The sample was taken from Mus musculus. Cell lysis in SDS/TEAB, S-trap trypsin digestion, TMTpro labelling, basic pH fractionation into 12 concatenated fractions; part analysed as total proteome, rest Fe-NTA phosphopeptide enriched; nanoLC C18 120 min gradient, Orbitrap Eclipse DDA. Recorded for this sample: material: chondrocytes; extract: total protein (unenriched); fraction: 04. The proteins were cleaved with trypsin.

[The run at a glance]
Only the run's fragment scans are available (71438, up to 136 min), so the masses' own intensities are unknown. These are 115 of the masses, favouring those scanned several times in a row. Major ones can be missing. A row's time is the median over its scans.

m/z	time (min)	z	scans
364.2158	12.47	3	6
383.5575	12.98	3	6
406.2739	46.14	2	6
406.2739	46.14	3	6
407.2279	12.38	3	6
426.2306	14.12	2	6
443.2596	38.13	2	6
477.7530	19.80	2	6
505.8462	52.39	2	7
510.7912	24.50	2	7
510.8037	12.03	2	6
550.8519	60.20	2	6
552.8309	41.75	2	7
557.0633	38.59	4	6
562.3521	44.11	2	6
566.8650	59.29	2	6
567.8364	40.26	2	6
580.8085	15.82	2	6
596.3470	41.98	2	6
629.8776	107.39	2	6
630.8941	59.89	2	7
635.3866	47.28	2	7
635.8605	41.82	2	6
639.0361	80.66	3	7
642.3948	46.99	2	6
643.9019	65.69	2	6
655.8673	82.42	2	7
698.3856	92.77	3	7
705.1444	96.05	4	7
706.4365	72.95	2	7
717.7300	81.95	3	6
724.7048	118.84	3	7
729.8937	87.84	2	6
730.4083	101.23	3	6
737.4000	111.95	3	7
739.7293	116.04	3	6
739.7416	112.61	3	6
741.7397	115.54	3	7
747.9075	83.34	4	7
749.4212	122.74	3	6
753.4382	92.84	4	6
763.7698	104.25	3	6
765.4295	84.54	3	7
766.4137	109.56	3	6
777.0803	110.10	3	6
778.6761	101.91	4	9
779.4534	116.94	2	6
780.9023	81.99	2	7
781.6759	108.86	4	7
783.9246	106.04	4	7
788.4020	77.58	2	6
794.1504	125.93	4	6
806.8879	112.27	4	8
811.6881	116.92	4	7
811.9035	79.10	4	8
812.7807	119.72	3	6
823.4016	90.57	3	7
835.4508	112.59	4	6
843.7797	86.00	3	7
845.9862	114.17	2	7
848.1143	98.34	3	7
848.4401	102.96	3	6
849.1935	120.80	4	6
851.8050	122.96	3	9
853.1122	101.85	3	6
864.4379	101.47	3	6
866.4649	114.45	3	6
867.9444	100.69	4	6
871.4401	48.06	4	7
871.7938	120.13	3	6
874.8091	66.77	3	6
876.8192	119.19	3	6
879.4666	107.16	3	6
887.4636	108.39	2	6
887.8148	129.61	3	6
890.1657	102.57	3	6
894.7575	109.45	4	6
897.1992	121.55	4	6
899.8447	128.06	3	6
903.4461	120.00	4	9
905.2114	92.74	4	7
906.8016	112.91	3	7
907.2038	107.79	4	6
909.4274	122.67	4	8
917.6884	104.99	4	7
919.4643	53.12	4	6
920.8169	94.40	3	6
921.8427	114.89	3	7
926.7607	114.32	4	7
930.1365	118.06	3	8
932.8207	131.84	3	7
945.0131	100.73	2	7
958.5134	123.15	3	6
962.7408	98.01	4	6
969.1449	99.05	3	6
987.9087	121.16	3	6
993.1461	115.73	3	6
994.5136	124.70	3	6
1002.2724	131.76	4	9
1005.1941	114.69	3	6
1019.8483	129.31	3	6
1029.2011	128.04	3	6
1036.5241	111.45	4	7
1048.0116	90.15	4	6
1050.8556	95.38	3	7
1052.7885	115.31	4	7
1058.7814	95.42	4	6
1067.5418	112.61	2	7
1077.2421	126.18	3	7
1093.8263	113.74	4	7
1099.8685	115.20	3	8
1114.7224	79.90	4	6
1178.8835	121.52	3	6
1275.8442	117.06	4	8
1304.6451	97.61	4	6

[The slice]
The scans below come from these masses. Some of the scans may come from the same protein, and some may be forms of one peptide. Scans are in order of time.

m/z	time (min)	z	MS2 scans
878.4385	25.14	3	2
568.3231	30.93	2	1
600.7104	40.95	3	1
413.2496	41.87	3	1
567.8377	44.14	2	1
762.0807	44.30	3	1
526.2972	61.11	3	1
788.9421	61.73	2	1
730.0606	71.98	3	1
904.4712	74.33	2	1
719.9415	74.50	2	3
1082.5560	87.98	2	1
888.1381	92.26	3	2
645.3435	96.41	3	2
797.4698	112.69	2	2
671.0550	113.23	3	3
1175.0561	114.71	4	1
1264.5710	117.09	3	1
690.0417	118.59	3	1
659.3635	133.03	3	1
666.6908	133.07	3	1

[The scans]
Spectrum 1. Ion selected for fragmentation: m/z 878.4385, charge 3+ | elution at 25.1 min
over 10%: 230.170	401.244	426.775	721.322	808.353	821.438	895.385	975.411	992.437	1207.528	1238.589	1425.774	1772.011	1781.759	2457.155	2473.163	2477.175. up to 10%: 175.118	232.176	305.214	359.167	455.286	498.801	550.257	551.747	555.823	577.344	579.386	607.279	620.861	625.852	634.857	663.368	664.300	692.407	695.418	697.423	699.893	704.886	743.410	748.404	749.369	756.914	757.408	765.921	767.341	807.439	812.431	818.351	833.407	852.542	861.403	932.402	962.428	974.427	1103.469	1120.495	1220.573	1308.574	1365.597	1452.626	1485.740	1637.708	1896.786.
Leading candidate: (tmtpro)-K(tmtpro)DGSGGASGTSQPSSGGGSSNSR, probability 99%
From: Cyclin-dependent kinase 12 (Cdk12, Q14AX6)
Assignments: 175.118 = y1, 305.214 = cleaved tag, 359.167 = y3-17, 426.775 = b2^2+, 455.286 = b3^2+, 498.801 = b4^2+, 550.257 = y5, 551.747 = y12-18^2+, 555.823 = b6^2+, 607.279 = y6, 625.852 = b8-18^2+, 634.857 = b8^2+, 663.368 = b9^2+, 664.300 = y7, 704.886 = b10-18^2+, 721.322 = y8, 748.404 = b11-18^2+, 757.408 = b11^2+, 808.353 = y9, 812.431 = b12-18^2+, 821.438 = b12^2+, 852.542 = b2, 895.385 = y10, 974.427 = y11-18, 975.411 = y11-17, 992.437 = y11, 1103.469 = y12-17, 1120.495 = y12, 1207.528 = y13, 1308.574 = y14, 1365.597 = y15, 1452.626 = y16, 1637.708 = y19, 1781.759 = y21, 1896.786 = y22

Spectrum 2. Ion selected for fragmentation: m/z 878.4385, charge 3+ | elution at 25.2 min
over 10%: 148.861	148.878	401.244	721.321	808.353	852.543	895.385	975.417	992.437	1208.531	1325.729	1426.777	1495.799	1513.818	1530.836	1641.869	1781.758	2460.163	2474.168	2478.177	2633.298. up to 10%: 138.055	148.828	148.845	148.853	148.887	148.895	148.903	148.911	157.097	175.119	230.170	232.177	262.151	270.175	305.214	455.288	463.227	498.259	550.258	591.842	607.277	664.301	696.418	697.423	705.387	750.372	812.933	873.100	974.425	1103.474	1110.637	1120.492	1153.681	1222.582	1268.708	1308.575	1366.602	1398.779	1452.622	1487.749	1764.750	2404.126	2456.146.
The same precursor as scan 1 and at about the same time. Shared peaks include that scan's y8, y9, y10, y11, y12, y14, y16 and y21.
Leading candidate: (tmtpro)-K(tmtpro)DGSGGASGTSQPSSGGGSSNSR, probability 99%
From: Cyclin-dependent kinase 12 (Cdk12, Q14AX6)
Assignments: 175.119 = y1, 262.151 = y2, 305.214 = cleaved tag, 455.288 = b3^2+, 463.227 = y4, 550.258 = y5, 607.277 = y6, 664.301 = y7, 721.321 = y8, 808.353 = y9, 852.543 = b2, 895.385 = y10, 974.425 = y11-18, 975.417 = y11-17, 992.437 = y11, 1103.474 = y12-17, 1110.637 = b6, 1120.492 = y12, 1268.708 = b8, 1308.575 = y14, 1325.729 = b9, 1398.779 = a10, 1426.777 = b10, 1452.622 = y16, 1495.799 = b11-18, 1513.818 = b11, 1641.869 = b12, 1764.750 = y21-17, 1781.758 = y21, 2633.298 = precursor

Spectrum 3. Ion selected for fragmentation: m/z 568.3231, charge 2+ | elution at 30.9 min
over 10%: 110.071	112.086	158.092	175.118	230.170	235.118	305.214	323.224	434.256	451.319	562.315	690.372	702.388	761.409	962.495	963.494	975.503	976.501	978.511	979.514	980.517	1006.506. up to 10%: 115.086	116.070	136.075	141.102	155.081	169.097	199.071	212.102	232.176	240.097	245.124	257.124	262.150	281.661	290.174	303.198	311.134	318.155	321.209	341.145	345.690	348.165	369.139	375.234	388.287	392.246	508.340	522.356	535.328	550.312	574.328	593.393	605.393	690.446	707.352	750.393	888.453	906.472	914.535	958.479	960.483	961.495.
Leading candidate: (tmtpro)-EQQALSR, probability 99%
From: Procollagen galactosyltransferase 1 (Colgalt1, Q8K297)
Assignments: 112.086 = imm. R-17, 158.092 = y1-17, 175.118 = y1, 245.124 = y2-17, 262.150 = y2, 305.214 = cleaved tag, 375.234 = y3, 434.256 = b1, 562.315 = b2, 574.328 = y5, 690.372 = b3, 702.388 = y6, 761.409 = b4

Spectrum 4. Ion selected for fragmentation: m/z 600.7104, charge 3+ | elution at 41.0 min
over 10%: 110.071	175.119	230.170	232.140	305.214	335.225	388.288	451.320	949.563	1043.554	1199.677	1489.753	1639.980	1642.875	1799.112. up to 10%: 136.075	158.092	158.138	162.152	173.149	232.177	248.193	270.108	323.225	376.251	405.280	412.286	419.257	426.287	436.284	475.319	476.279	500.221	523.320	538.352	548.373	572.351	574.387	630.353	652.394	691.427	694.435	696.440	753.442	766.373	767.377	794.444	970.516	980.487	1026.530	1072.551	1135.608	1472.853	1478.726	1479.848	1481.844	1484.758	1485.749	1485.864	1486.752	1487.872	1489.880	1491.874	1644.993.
Leading candidate: (tmtpro)-NK(tmtpro)PVTNSK(tmtpro), probability 90%
From: Eukaryotic translation initiation factor 2A (Eif2a, Q8BJW6)
Assignments: 305.214 = cleaved tag, 419.257 = b1, 426.287 = b2^2+, 451.320 = y1, 538.352 = y2, 652.394 = y3, 753.442 = y4, 949.563 = y6

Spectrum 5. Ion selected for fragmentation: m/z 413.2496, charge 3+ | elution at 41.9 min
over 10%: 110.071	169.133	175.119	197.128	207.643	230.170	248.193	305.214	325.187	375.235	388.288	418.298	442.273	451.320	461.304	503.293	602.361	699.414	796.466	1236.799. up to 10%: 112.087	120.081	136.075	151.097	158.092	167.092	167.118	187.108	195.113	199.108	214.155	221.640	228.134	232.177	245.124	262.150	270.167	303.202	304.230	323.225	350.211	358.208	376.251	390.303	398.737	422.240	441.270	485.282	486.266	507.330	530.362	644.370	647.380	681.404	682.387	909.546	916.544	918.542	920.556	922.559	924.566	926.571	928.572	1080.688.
Leading candidate: (tmtpro)-HPPVQLSR, probability 99%
From: Procollagen galactosyltransferase 1 (Colgalt1, Q8K297)
Assignments: 110.071 = imm. H, 112.087 = imm. R-17, 158.092 = y1-17, 167.118 = PP-28 internal, 169.133 = PV-28 internal, 175.119 = y1, 195.113 = PP internal, 197.128 = PV internal, 221.640 = b1^2+, 228.134 = VQ internal, 245.124 = y2-17, 262.150 = y2, 270.167 = b2^2+, 305.214 = cleaved tag, 325.187 = PVQ internal, 350.211 = y6^2+, 358.208 = y3-17, 375.235 = y3, 398.737 = y7^2+, 422.240 = PPVQ internal, 442.273 = b1, 485.282 = y4-18, 486.266 = y4-17, 503.293 = y4, 602.361 = y5, 681.404 = y6-18, 682.387 = y6-17, 699.414 = y6, 796.466 = y7

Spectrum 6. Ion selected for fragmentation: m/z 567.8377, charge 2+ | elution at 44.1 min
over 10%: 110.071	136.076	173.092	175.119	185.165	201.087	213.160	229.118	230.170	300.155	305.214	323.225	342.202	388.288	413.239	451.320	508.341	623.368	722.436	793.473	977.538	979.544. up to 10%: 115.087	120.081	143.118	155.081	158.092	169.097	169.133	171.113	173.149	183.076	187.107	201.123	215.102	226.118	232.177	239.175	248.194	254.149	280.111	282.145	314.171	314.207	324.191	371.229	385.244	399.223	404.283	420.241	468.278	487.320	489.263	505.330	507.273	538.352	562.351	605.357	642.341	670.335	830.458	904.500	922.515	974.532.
Leading candidate: LVEAVDGK(tmtpro), probability 75% or IVEAVDGK(tmtpro), probability 25%
From: Procollagen galactosyltransferase 1 (Colgalt1, Q8K297) (or a close relative)
Assignments for the leading candidate: 143.118 = AV-28 internal, 171.113 = AV internal, 173.092 = EA-28 internal, 183.076 = EA-18 internal, 185.165 = a2, 187.107 = VD-28 internal, 201.087 = EA internal, 201.123 = VE-28 internal, 213.160 = b2, 215.102 = VD internal, 229.118 = VE internal, 282.145 = VEA-18 internal, 300.155 = VEA internal, 305.214 = cleaved tag, 314.207 = a3, 324.191 = b3-18, 342.202 = b3, 385.244 = a4, 399.223 = VEAV internal, 413.239 = b4, 451.320 = y1, 508.341 = y2, 605.357 = y3-18, 623.368 = y3, 722.436 = y4, 793.473 = y5, 904.500 = y6-18, 922.515 = y6

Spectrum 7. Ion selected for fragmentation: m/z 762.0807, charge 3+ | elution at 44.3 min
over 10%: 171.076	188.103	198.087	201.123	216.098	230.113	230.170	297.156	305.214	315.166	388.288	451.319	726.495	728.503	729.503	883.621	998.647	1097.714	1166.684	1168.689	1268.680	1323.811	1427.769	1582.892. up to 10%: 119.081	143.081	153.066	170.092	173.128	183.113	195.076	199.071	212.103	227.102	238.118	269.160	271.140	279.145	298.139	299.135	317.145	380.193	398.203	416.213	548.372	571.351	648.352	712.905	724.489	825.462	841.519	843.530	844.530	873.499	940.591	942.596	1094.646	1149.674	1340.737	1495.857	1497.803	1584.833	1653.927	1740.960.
Leading candidate: NTVTQSASGDPEVDK(tmtpro)K(tmtpro), probability 99%
From: Eukaryotic translation initiation factor 2A (Eif2a, Q8BJW6)
Assignments: 173.128 = TV-28 internal, 183.113 = TV-18 internal, 188.103 = a2, 198.087 = b2-18, 199.071 = b2-17, 201.123 = TV internal, 212.103 = TQ-18 internal, 216.098 = b2, 227.102 = PE internal, 230.113 = TQ internal, 297.156 = b3-18, 298.139 = b3-17, 299.135 = TQS-18 internal, 305.214 = cleaved tag, 315.166 = b3, 317.145 = TQS internal, 398.203 = b4-18, 416.213 = b4, 451.319 = y1, 873.499 = PEVDK(tmtpro) internal, 883.621 = y2, 998.647 = y3, 1097.714 = y4, 1323.811 = y6, 1495.857 = y8, 1582.892 = y9, 1653.927 = y10, 1740.960 = y11

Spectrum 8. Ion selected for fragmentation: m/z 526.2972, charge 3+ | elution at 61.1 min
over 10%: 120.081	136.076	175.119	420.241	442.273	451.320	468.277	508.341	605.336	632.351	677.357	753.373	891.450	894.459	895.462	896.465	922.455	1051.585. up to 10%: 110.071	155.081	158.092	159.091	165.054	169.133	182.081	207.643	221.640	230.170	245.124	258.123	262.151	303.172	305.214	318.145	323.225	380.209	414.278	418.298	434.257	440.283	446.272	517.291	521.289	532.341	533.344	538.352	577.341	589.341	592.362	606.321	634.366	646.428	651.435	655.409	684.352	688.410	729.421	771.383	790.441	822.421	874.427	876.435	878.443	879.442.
Leading candidate: (tmtpro)-YHPGYFGK(tmtpro), probability 90%
From: Large ribosomal subunit protein uL15 (Rpl27a, P14115)
Assignments: 110.071 = imm. H, 120.081 = imm. F, 136.076 = imm. Y, 303.172 = b2^2+, 305.214 = cleaved tag, 380.209 = b4^2+, 440.283 = a1, 451.320 = y1, 468.277 = b1, 508.341 = y2, 577.341 = a2, 605.336 = b2, 655.409 = y3

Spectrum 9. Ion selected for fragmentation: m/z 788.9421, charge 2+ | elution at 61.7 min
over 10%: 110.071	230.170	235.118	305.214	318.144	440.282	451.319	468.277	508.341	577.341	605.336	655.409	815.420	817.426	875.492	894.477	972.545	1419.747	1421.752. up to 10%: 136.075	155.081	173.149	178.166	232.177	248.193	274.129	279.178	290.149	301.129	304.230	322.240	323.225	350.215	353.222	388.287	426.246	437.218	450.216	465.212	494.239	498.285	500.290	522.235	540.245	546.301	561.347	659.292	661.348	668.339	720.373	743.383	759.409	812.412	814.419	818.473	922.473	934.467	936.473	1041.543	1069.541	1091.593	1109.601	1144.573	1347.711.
Same neutral mass as scan 8, at another charge. Shared peaks include scan 8's b1, b2, y1, y2 and y3.
Leading candidate: (tmtpro)-YHPGYFGK(tmtpro), probability 99%
From: Large ribosomal subunit protein uL15 (Rpl27a, P14115)
Assignments: 110.071 = imm. H, 136.075 = imm. Y, 155.081 = PG internal, 235.118 = HP internal, 305.214 = cleaved tag, 318.144 = PGY internal, 440.282 = a1, 451.319 = y1, 465.212 = PGYF internal, 468.277 = b1, 508.341 = y2, 522.235 = PGYFG internal, 577.341 = a2, 605.336 = b2, 655.409 = y3, 759.409 = b4, 818.473 = y4, 875.492 = y5, 894.477 = a5, 922.473 = b5, 972.545 = y6, 1041.543 = a6, 1069.541 = b6, 1109.601 = y7

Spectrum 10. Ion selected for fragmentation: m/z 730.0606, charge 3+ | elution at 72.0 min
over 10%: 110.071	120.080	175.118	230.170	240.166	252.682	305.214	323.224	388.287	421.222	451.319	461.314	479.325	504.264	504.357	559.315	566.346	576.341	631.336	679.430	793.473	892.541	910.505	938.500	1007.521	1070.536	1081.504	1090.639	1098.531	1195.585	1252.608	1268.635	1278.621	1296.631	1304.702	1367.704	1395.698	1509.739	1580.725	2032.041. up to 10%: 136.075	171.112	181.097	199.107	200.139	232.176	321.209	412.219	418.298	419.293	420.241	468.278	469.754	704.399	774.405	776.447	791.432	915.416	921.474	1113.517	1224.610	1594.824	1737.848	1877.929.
Leading candidate: (tmtpro)-RN(deam)QSFC(cam)PTVNLDK(tmtpro), probability 99%
From: Large ribosomal subunit protein uL15 (Rpl27a, P14115)
Assignments: 120.080 = imm. F, 171.112 = PT-28 internal, 181.097 = PT-18 internal, 199.107 = PT internal, 305.214 = cleaved tag, 412.219 = PTVN internal, 451.319 = y1, 461.314 = b1, 469.754 = b5^2+, 559.315 = b2-17, 566.346 = y2, 576.341 = b2, 679.430 = y3, 704.399 = b3, 774.405 = b4-17, 776.447 = y4-17, 791.432 = b4, 793.473 = y4, 892.541 = y5, 910.505 = a5, 921.474 = b5-17, 938.500 = b5, 1070.536 = a6, 1081.504 = b6-17, 1090.639 = y7, 1098.531 = b6, 1195.585 = b7, 1268.635 = a8, 1278.621 = b8-18, 1296.631 = b8, 1367.704 = a9, 1395.698 = b9, 1509.739 = b10, 1594.824 = y11-18, 1737.848 = b12

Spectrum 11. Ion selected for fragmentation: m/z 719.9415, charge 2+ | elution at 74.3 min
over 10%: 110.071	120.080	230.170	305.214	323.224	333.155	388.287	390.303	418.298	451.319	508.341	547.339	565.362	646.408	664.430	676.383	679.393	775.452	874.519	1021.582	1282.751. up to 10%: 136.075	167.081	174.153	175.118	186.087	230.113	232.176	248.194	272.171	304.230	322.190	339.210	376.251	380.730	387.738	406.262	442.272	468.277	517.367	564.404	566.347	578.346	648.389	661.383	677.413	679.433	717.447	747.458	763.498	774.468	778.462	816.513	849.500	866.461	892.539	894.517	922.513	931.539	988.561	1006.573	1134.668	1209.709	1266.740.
Leading candidate: (tmtpro)-LVEAVDGK(tmtpro), probability 55% or (tmtpro)-IVEAVDGK(tmtpro), probability 35%
From: Procollagen galactosyltransferase 1 (Colgalt1, Q8K297) (or a close relative)
Assignments for the leading candidate: 305.214 = cleaved tag, 390.303 = a1, 418.298 = b1, 451.319 = y1, 508.341 = y2, 517.367 = b2, 646.408 = b3, 717.447 = b4, 816.513 = b5, 922.513 = y6, 931.539 = b6, 988.561 = b7, 1021.582 = y7
Looks chimeric with: (tmtpro)-LEEVVNK(tmtpro), charge 2, m/z 719.94; its peaks: 547.339 = b2, 565.362 = y2, 664.430 = y3, 676.383 = b3, 763.498 = y4, 775.452 = b4, 874.519 = b5, 892.539 = y5

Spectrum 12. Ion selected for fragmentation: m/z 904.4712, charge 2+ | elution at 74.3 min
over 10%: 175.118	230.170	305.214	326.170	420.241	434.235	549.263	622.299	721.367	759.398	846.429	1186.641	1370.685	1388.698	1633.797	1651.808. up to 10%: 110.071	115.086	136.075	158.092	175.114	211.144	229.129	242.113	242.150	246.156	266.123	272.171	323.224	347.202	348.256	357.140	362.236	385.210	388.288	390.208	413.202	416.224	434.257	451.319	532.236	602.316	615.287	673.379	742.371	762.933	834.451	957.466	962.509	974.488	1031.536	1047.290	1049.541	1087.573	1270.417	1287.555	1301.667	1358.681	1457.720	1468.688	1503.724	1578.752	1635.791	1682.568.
Leading candidate: (tmtpro)-N(deam)SDVLQSPLDSTAR, probability 99%
From: Procollagen galactosyltransferase 1 (Colgalt1, Q8K297)
Assignments: 158.092 = y1-17, 175.118 = y1, 211.144 = PL internal, 229.129 = y2-17, 242.150 = LQ internal, 246.156 = y2, 305.214 = cleaved tag, 326.170 = PLD internal, 347.202 = y3, 413.202 = SPLD internal, 416.224 = y4-18, 420.241 = b1, 434.235 = y4, 532.236 = y5-17, 549.263 = y5, 622.299 = b3, 721.367 = b4, 742.371 = y7-17, 759.398 = y7, 834.451 = b5, 846.429 = y8, 957.466 = y9-17, 962.509 = b6, 974.488 = y9, 1031.536 = b7-18, 1049.541 = b7, 1087.573 = y10, 1186.641 = y11, 1301.667 = y12, 1370.685 = y13-18, 1388.698 = y13

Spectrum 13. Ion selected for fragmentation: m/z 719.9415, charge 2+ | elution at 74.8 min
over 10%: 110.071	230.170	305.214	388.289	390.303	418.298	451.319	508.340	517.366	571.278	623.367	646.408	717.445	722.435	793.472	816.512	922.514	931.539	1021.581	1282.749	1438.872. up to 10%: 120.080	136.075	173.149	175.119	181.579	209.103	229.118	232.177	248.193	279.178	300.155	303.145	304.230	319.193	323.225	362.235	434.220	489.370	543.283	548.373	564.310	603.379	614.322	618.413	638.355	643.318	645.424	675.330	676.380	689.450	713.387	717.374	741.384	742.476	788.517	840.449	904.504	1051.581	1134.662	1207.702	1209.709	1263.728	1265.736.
Leading candidate: (tmtpro)-LVEAVDGK(tmtpro), probability 60% or (tmtpro)-IVEAVDGK(tmtpro), probability 40%
From: Procollagen galactosyltransferase 1 (Colgalt1, Q8K297) (or a close relative)
Assignments for the leading candidate: 229.118 = VE internal, 300.155 = VEA internal, 305.214 = cleaved tag, 390.303 = a1, 418.298 = b1, 451.319 = y1, 489.370 = a2, 508.340 = y2, 517.366 = b2, 618.413 = a3, 623.367 = y3, 646.408 = b3, 689.450 = a4, 717.445 = b4, 722.435 = y4, 788.517 = a5, 793.472 = y5, 816.512 = b5, 904.504 = y6-18, 922.514 = y6, 931.539 = b6, 1021.581 = y7, 1438.872 = precursor

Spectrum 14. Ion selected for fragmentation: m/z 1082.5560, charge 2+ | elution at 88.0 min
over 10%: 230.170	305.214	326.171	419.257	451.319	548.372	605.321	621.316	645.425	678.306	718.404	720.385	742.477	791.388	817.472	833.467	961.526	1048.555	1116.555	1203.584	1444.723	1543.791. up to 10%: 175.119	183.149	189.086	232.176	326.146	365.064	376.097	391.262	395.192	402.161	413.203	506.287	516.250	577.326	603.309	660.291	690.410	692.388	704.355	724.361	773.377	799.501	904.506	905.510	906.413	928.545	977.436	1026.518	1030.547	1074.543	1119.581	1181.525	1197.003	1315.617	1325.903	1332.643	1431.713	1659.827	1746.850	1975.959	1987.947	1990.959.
Leading candidate: (tmtpro)-NSDVLQSPLDSTARDEL, probability 99%
From: Procollagen galactosyltransferase 1 (Colgalt1, Q8K297)
Assignments: 189.086 = ST internal, 305.214 = cleaved tag, 326.171 = PLD internal, 391.262 = a1, 413.203 = SPLD internal, 419.257 = b1, 506.287 = b2, 603.309 = y5, 621.316 = b3, 692.388 = a4, 704.355 = y6, 720.385 = b4, 773.377 = y7-18, 791.388 = y7, 833.467 = b5, 906.413 = y8, 961.526 = b6, 1030.547 = b7-18, 1048.555 = b7, 1116.555 = y10, 1203.584 = y11, 1444.723 = y13, 1543.791 = y14

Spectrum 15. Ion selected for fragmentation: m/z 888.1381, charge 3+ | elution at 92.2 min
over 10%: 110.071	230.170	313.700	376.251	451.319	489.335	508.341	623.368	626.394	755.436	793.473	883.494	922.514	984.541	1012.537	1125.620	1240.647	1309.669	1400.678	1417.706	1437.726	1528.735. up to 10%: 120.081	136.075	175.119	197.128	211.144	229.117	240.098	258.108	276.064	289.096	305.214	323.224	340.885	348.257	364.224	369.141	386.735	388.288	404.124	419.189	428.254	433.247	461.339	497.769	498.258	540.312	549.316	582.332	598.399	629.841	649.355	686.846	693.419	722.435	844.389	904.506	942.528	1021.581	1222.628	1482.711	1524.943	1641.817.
Leading candidate: (tmtpro)-ALHEQEIDC(cam)QLVEAVDGK(tmtpro), probability 99%
From: Procollagen galactosyltransferase 1 (Colgalt1, Q8K297)
Assignments: 110.071 = imm. H, 229.117 = ID internal, 240.098 = EQ-18 internal, 258.108 = EQ internal, 276.064 = DC(cam) internal, 289.096 = C(cam)Q internal, 305.214 = cleaved tag, 313.700 = b3^2+, 348.257 = a1, 376.251 = b1, 404.124 = DC(cam)Q internal, 433.247 = b5-18^2+, 451.319 = y1, 461.339 = a2, 489.335 = b2, 497.769 = b6-18^2+, 498.258 = b6-17^2+, 508.341 = y2, 598.399 = a3, 623.368 = y3, 626.394 = b3, 722.435 = y4, 755.436 = b4, 793.473 = y5, 883.494 = b5, 904.506 = y6-18, 922.514 = y6, 984.541 = a6, 1012.537 = b6, 1021.581 = y7, 1125.620 = b7, 1222.628 = b8-18, 1240.647 = b8, 1400.678 = b9, 1528.735 = b10, 1641.817 = b11

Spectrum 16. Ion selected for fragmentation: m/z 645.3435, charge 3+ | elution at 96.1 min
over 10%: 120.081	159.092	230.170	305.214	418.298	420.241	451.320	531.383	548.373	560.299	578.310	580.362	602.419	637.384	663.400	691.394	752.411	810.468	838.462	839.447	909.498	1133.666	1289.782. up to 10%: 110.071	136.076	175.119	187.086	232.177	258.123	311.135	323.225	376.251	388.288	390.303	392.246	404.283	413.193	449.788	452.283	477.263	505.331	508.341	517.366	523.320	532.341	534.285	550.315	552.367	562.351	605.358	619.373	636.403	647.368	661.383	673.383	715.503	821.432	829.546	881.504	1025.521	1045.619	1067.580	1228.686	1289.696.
Leading candidate: (tmtpro)-DGTLFAWSN(deam)GEK(tmtpro), probability 99%
From: Eukaryotic translation initiation factor 2A (Eif2a, Q8BJW6)
Assignments: 120.081 = imm. F, 159.092 = imm. W, 258.123 = AW internal, 305.214 = cleaved tag, 392.246 = a1, 420.241 = b1, 451.320 = y1, 477.263 = b2, 550.315 = a3, 560.299 = b3-18, 562.351 = y2-18, 578.310 = b3, 580.362 = y2, 619.373 = y3-18, 637.384 = y3, 663.400 = a4, 673.383 = b4-18, 691.394 = b4, 752.411 = y4, 810.468 = a5, 821.432 = y5-18, 838.462 = b5, 839.447 = y5, 881.504 = a6, 909.498 = b6, 1025.521 = y6

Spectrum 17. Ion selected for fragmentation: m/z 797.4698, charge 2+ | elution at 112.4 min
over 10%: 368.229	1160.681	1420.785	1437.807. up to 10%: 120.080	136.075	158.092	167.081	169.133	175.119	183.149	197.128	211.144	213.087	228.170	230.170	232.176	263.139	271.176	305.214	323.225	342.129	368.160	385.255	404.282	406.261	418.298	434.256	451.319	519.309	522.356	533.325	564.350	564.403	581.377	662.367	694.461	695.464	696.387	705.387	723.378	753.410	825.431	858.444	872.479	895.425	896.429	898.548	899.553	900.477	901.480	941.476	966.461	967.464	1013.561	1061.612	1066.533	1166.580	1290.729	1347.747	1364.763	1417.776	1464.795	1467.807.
Leading candidate: (tmtpro)-EVYGFLPVPLR, probability 99%
From: Procollagen galactosyltransferase 1 (Colgalt1, Q8K297)
Assignments: 120.080 = imm. F, 136.075 = imm. Y, 158.092 = y1-17, 175.119 = y1, 271.176 = y2-17, 305.214 = cleaved tag, 368.160 = YGF internal, 368.229 = y3-17, 385.255 = y3, 406.261 = a1, 434.256 = b1, 533.325 = b2, 564.350 = y5-17, 581.377 = y5, 694.461 = y6, 696.387 = b3, 753.410 = b4, 872.479 = a5, 898.548 = y8, 900.477 = b5, 901.480 = b5 M+1, 1013.561 = b6, 1061.612 = y9, 1160.681 = y10

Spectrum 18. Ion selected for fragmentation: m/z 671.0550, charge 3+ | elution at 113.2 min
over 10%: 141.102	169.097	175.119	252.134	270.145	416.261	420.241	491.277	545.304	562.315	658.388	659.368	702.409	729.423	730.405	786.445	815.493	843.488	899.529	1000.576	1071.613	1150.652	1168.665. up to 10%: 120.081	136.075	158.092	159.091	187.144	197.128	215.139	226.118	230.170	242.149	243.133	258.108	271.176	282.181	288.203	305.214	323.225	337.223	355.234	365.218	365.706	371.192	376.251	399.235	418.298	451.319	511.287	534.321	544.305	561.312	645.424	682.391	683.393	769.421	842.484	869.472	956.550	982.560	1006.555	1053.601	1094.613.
Leading candidate: (tmtpro)-N(deam)AAPALPATLGALEQLR, probability 99%
From: Procollagen galactosyltransferase 1 (Colgalt1, Q8K297)
Assignments: 141.102 = AP-28 internal, 158.092 = y1-17, 169.097 = AP internal, 175.119 = y1, 187.144 = TL-28 internal, 197.128 = TL-18 internal, 215.139 = TL internal, 242.149 = QL internal, 243.133 = LE internal, 252.134 = PAT-18 internal, 258.108 = EQ internal, 270.145 = PAT internal, 271.176 = y2-17, 282.181 = PAL internal, 288.203 = y2, 305.214 = cleaved tag, 355.234 = LGAL internal, 365.218 = y6^2+, 371.192 = LEQ internal, 399.235 = y3-17, 416.261 = y3, 420.241 = b1, 491.277 = b2, 511.287 = PATLGA internal, 534.321 = a3, 544.305 = b3-18, 545.304 = y4, 562.315 = b3, 658.388 = y5, 659.368 = b4, 702.409 = a5, 729.423 = y6, 730.405 = b5, 769.421 = y7-17, 786.445 = y7, 815.493 = a6, 843.488 = b6, 899.529 = y8, 982.560 = y9-18, 1000.576 = y9, 1053.601 = y10-18, 1071.613 = y10, 1094.613 = b9-18, 1150.652 = y11-18, 1168.665 = y11

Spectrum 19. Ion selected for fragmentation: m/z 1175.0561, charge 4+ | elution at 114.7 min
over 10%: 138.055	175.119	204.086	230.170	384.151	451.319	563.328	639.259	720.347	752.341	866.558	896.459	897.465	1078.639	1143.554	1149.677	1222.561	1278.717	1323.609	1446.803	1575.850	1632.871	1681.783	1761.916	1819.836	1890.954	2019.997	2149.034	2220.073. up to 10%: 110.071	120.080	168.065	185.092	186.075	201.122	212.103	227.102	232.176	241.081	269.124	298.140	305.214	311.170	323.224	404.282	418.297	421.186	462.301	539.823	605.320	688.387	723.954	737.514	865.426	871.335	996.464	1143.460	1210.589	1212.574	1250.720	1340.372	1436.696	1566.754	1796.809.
Leading candidate: (tmtpro)-K(tmtpro)EPDAEPAEGEEEEAQAATTDAPNGDLTPEMILSMMDR, probability 99%
From: Transcriptional repressor CTCF (Ctcf, Q61164)
Assignments: 175.119 = y1, 201.122 = LS internal, 212.103 = PN internal, 227.102 = EP internal, 269.124 = PNG internal, 298.140 = AEP internal, 305.214 = cleaved tag, 384.151 = PNGD internal, 421.186 = y3, 539.823 = b4^2+, 639.259 = y5, 688.387 = b7^2+, 737.514 = b1, 752.341 = y6, 865.426 = y7, 866.558 = b2, 996.464 = y8, 1078.639 = b4, 1149.677 = b5, 1222.561 = y10, 1250.720 = a6, 1278.717 = b6, 1323.609 = y11, 1436.696 = y12, 1446.803 = b8, 1575.850 = b9, 1632.871 = b10, 1761.916 = b11, 1819.836 = y16, 1890.954 = b12, 2019.997 = b13, 2149.034 = b14, 2220.073 = b15

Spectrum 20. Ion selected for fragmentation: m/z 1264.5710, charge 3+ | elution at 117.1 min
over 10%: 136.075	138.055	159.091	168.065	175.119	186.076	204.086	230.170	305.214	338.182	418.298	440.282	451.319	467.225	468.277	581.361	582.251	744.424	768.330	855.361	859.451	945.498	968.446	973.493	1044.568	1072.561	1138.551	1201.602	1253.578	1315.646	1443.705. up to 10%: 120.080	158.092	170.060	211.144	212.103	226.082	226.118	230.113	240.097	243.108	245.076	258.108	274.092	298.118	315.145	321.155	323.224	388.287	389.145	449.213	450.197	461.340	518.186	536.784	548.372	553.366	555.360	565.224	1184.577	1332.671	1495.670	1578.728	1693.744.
Leading candidate: (tmtpro)-YIYDNVENQWQEFDM(ox)NQDGLISWDEYR picked at isotope +1, probability 85% or (tmtpro)-YIYDNVENQW(ox)QEFDMNQDGLISWDEYR picked at isotope +1, probability 10%
From: Calumenin (Calu, Q6XLQ8)
Assignments for the leading candidate: 120.080 = imm. F, 136.075 = imm. Y, 158.092 = y1-17, 159.091 = imm. W, 175.119 = y1, 230.113 = QE-28 internal, 240.097 = QE-18 internal, 243.108 = NQ internal, 245.076 = DE internal, 258.108 = QE internal, 305.214 = cleaved tag, 315.145 = QW internal, 321.155 = y2-17, 338.182 = y2, 389.145 = SWD internal, 440.282 = a1, 449.213 = y3-18, 450.197 = y3-17, 467.225 = y3, 468.277 = b1, 518.186 = SWDE internal, 553.366 = a2, 565.224 = y4-17, 581.361 = b2, 582.251 = y4, 744.424 = b3, 768.330 = y5, 855.361 = y6, 859.451 = b4, 945.498 = a5, 968.446 = y7, 973.493 = b5, 1044.568 = a6, 1072.561 = b6, 1138.551 = y9, 1184.577 = b7-17, 1201.602 = b7, 1253.578 = y10, 1315.646 = b8, 1443.705 = b9, 1495.670 = y12, 1693.744 = y14-64

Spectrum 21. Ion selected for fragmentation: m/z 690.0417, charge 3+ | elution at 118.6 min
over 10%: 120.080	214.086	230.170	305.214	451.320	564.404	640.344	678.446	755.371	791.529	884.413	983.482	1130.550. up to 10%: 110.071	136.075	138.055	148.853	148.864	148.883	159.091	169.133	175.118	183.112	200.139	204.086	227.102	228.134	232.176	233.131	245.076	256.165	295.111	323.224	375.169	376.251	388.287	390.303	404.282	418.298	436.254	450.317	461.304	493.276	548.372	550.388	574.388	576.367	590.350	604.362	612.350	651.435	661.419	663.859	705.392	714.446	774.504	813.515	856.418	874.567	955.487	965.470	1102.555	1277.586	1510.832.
Leading candidate: (tmtpro)-MGFDEVFM(ox)INLK(tmtpro), probability 99%
From: Procollagen galactosyltransferase 1 (Colgalt1, Q8K297)
Assignments: 120.080 = imm. F, 200.139 = IN-28 internal, 228.134 = IN internal, 245.076 = DE internal, 295.111 = FM(ox) internal, 305.214 = cleaved tag, 375.169 = M(ox)IN internal, 436.254 = b1, 451.320 = y1, 493.276 = b2, 564.404 = y2, 612.350 = a3, 640.344 = b3, 661.419 = y3-17, 678.446 = y3, 755.371 = b4, 774.504 = y4-17, 791.529 = y4, 856.418 = a5, 874.567 = y5-64, 884.413 = b5, 955.487 = a6, 965.470 = b6-18, 983.482 = b6, 1102.555 = a7, 1130.550 = b7, 1277.586 = b8

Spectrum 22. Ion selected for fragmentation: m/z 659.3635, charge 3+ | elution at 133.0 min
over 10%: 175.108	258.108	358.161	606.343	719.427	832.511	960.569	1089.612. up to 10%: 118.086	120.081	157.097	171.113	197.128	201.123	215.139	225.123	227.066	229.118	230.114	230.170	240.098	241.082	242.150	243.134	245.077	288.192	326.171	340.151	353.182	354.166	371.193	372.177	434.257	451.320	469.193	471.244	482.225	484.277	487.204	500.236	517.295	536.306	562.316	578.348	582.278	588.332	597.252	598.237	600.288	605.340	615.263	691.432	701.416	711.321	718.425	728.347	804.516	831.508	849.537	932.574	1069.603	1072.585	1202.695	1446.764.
Leading candidate: (tmtpro)-ETALLQELEDLELGV, probability 99%
From: Eukaryotic translation initiation factor 2A (Eif2a, Q8BJW6)
Assignments: 118.086 = y1, 157.097 = y2-18, 171.113 = LG internal, 175.108 = y2, 201.123 = DL-28 internal, 215.139 = EL-28 internal, 225.123 = EL-18 internal, 227.066 = ED-18 internal, 229.118 = DL internal, 230.114 = QE-28 internal, 240.098 = QE-18 internal, 242.150 = LQ internal, 243.134 = EL internal, 245.077 = ED internal, 258.108 = QE internal, 288.192 = y3, 340.151 = LED-18 internal, 353.182 = LQE-18 internal, 354.166 = ELE-18 internal, 358.161 = LED internal, 371.193 = LQE internal, 372.177 = ELE internal, 434.257 = b1, 471.244 = LEDL internal, 484.277 = LLQE internal, 487.204 = ELED internal, 500.236 = QELE internal, 517.295 = b2-18, 578.348 = a3, 588.332 = b3-18, 606.343 = b3, 691.432 = a4, 701.416 = b4-18, 719.427 = b4, 804.516 = a5, 832.511 = b5, 932.574 = a6, 960.569 = b6, 1072.585 = b7-17, 1089.612 = b7, 1202.695 = b8, 1446.764 = b10

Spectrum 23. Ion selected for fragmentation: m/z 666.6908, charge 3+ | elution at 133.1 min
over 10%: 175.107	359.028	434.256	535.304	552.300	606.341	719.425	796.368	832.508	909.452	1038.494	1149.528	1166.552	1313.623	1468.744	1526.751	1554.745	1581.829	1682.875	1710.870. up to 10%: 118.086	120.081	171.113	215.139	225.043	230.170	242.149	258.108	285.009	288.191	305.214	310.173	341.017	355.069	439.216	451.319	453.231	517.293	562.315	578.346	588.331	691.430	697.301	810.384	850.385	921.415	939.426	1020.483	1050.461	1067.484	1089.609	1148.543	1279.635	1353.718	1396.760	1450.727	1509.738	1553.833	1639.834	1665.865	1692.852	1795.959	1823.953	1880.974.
Against scan 22, the neutral mass is about 21.98 Da heavier. Recurring here: that scan's b1, b3, b4, b5, b7, y1, y2 and y3. Shifted by that mass: scan 22's b10 to 1468.744.
Leading candidate: (tmtpro)-ETALLQELEDLELGV with a sodium ion in place of a proton (+21.982 Da); the site is not settled, probability 90%
From: Eukaryotic translation initiation factor 2A (Eif2a, Q8BJW6)
Assignments: 118.086 = y1, 171.113 = LG internal, 175.107 = y2, 242.149 = LQ internal, 258.108 = QE internal, 288.191 = y3, 305.214 = cleaved tag, 434.256 = b1, 517.293 = b2-18, 535.304 = b2, 578.346 = a3, 588.331 = b3-18, 606.341 = b3, 691.430 = a4, 719.425 = b4, 796.368 = y7, 832.508 = b5, 909.452 = y8, 1020.483 = y9-18, 1038.494 = y9, 1089.609 = b7, 1148.543 = y10-18, 1149.528 = y10-17, 1166.552 = y10, 1279.635 = y11, 1353.718 = b9, 1450.727 = b10-18, 1468.744 = b10, 1553.833 = a11, 1581.829 = b11, 1682.875 = a12, 1692.852 = b12-18, 1710.870 = b12, 1795.959 = a13, 1823.953 = b13, 1880.974 = b14

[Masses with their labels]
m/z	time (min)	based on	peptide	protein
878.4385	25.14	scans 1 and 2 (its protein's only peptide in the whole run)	(tmtpro)-K(tmtpro)DGSGGASGTSQPSSGGGSSNSR	Cdk12 (rests on one peptide)
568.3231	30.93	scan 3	(tmtpro)-EQQALSR	Colgalt1
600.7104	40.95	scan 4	(tmtpro)-NK(tmtpro)PVTNSK(tmtpro)	Eif2a
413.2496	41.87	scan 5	(tmtpro)-HPPVQLSR	Colgalt1
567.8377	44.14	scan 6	LVEAVDGK(tmtpro) (I or L uncertain)	Colgalt1 (or a close relative)
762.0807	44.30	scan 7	NTVTQSASGDPEVDK(tmtpro)K(tmtpro)	Eif2a
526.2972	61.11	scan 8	(tmtpro)-YHPGYFGK(tmtpro)	Rpl27a
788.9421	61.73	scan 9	(tmtpro)-YHPGYFGK(tmtpro)	Rpl27a
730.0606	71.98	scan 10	(tmtpro)-RN(deam)QSFC(cam)PTVNLDK(tmtpro)	Rpl27a
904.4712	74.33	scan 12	(tmtpro)-N(deam)SDVLQSPLDSTAR	Colgalt1
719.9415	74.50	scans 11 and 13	(tmtpro)-LVEAVDGK(tmtpro) (I or L uncertain)	Colgalt1 (or a close relative)
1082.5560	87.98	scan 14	(tmtpro)-NSDVLQSPLDSTARDEL	Colgalt1
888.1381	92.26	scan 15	(tmtpro)-ALHEQEIDC(cam)QLVEAVDGK(tmtpro)	Colgalt1
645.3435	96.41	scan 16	(tmtpro)-DGTLFAWSN(deam)GEK(tmtpro)	Eif2a
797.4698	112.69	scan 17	(tmtpro)-EVYGFLPVPLR	Colgalt1
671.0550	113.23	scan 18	(tmtpro)-N(deam)AAPALPATLGALEQLR	Colgalt1
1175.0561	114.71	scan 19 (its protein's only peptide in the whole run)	(tmtpro)-K(tmtpro)EPDAEPAEGEEEEAQAATTDAPNGDLTPEMILSMMDR	Ctcf (rests on one peptide)
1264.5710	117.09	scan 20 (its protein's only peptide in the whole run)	(tmtpro)-YIYDNVENQWQEFDM(ox)NQDGLISWDEYR picked at isotope +1 (site uncertain)	Calu (rests on one peptide)
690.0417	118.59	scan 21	(tmtpro)-MGFDEVFM(ox)INLK(tmtpro)	Colgalt1
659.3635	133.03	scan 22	(tmtpro)-ETALLQELEDLELGV	Eif2a
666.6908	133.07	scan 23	(tmtpro)-ETALLQELEDLELGV with a sodium ion in place of a proton (+21.982 Da) (unlocalised)	Eif2a

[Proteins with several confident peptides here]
- Scans 3, 5, 6, 11, 12, 13, 14, 15, 17, 18 and 21: 9 peptides of Procollagen galactosyltransferase 1 (Colgalt1, Q8K297). These scans cover residues 57-73, 281-291, 314-321, 333-344, 356-373, 591-597 and 601-617 of its 617 residues. 1 of the peptides could also come from a close relative.
- Scans 4, 7, 16, 22 and 23: 4 peptides of Eukaryotic translation initiation factor 2A (Eif2a, Q8BJW6). These scans cover residues 47-58, 453-460, 517-532 and 567-581 of its 581 residues.
- Scans 8, 9 and 10: 2 peptides of Large ribosomal subunit protein uL15 (Rpl27a, P14115). These scans cover residues 48-55 and 65-77 of its 148 residues.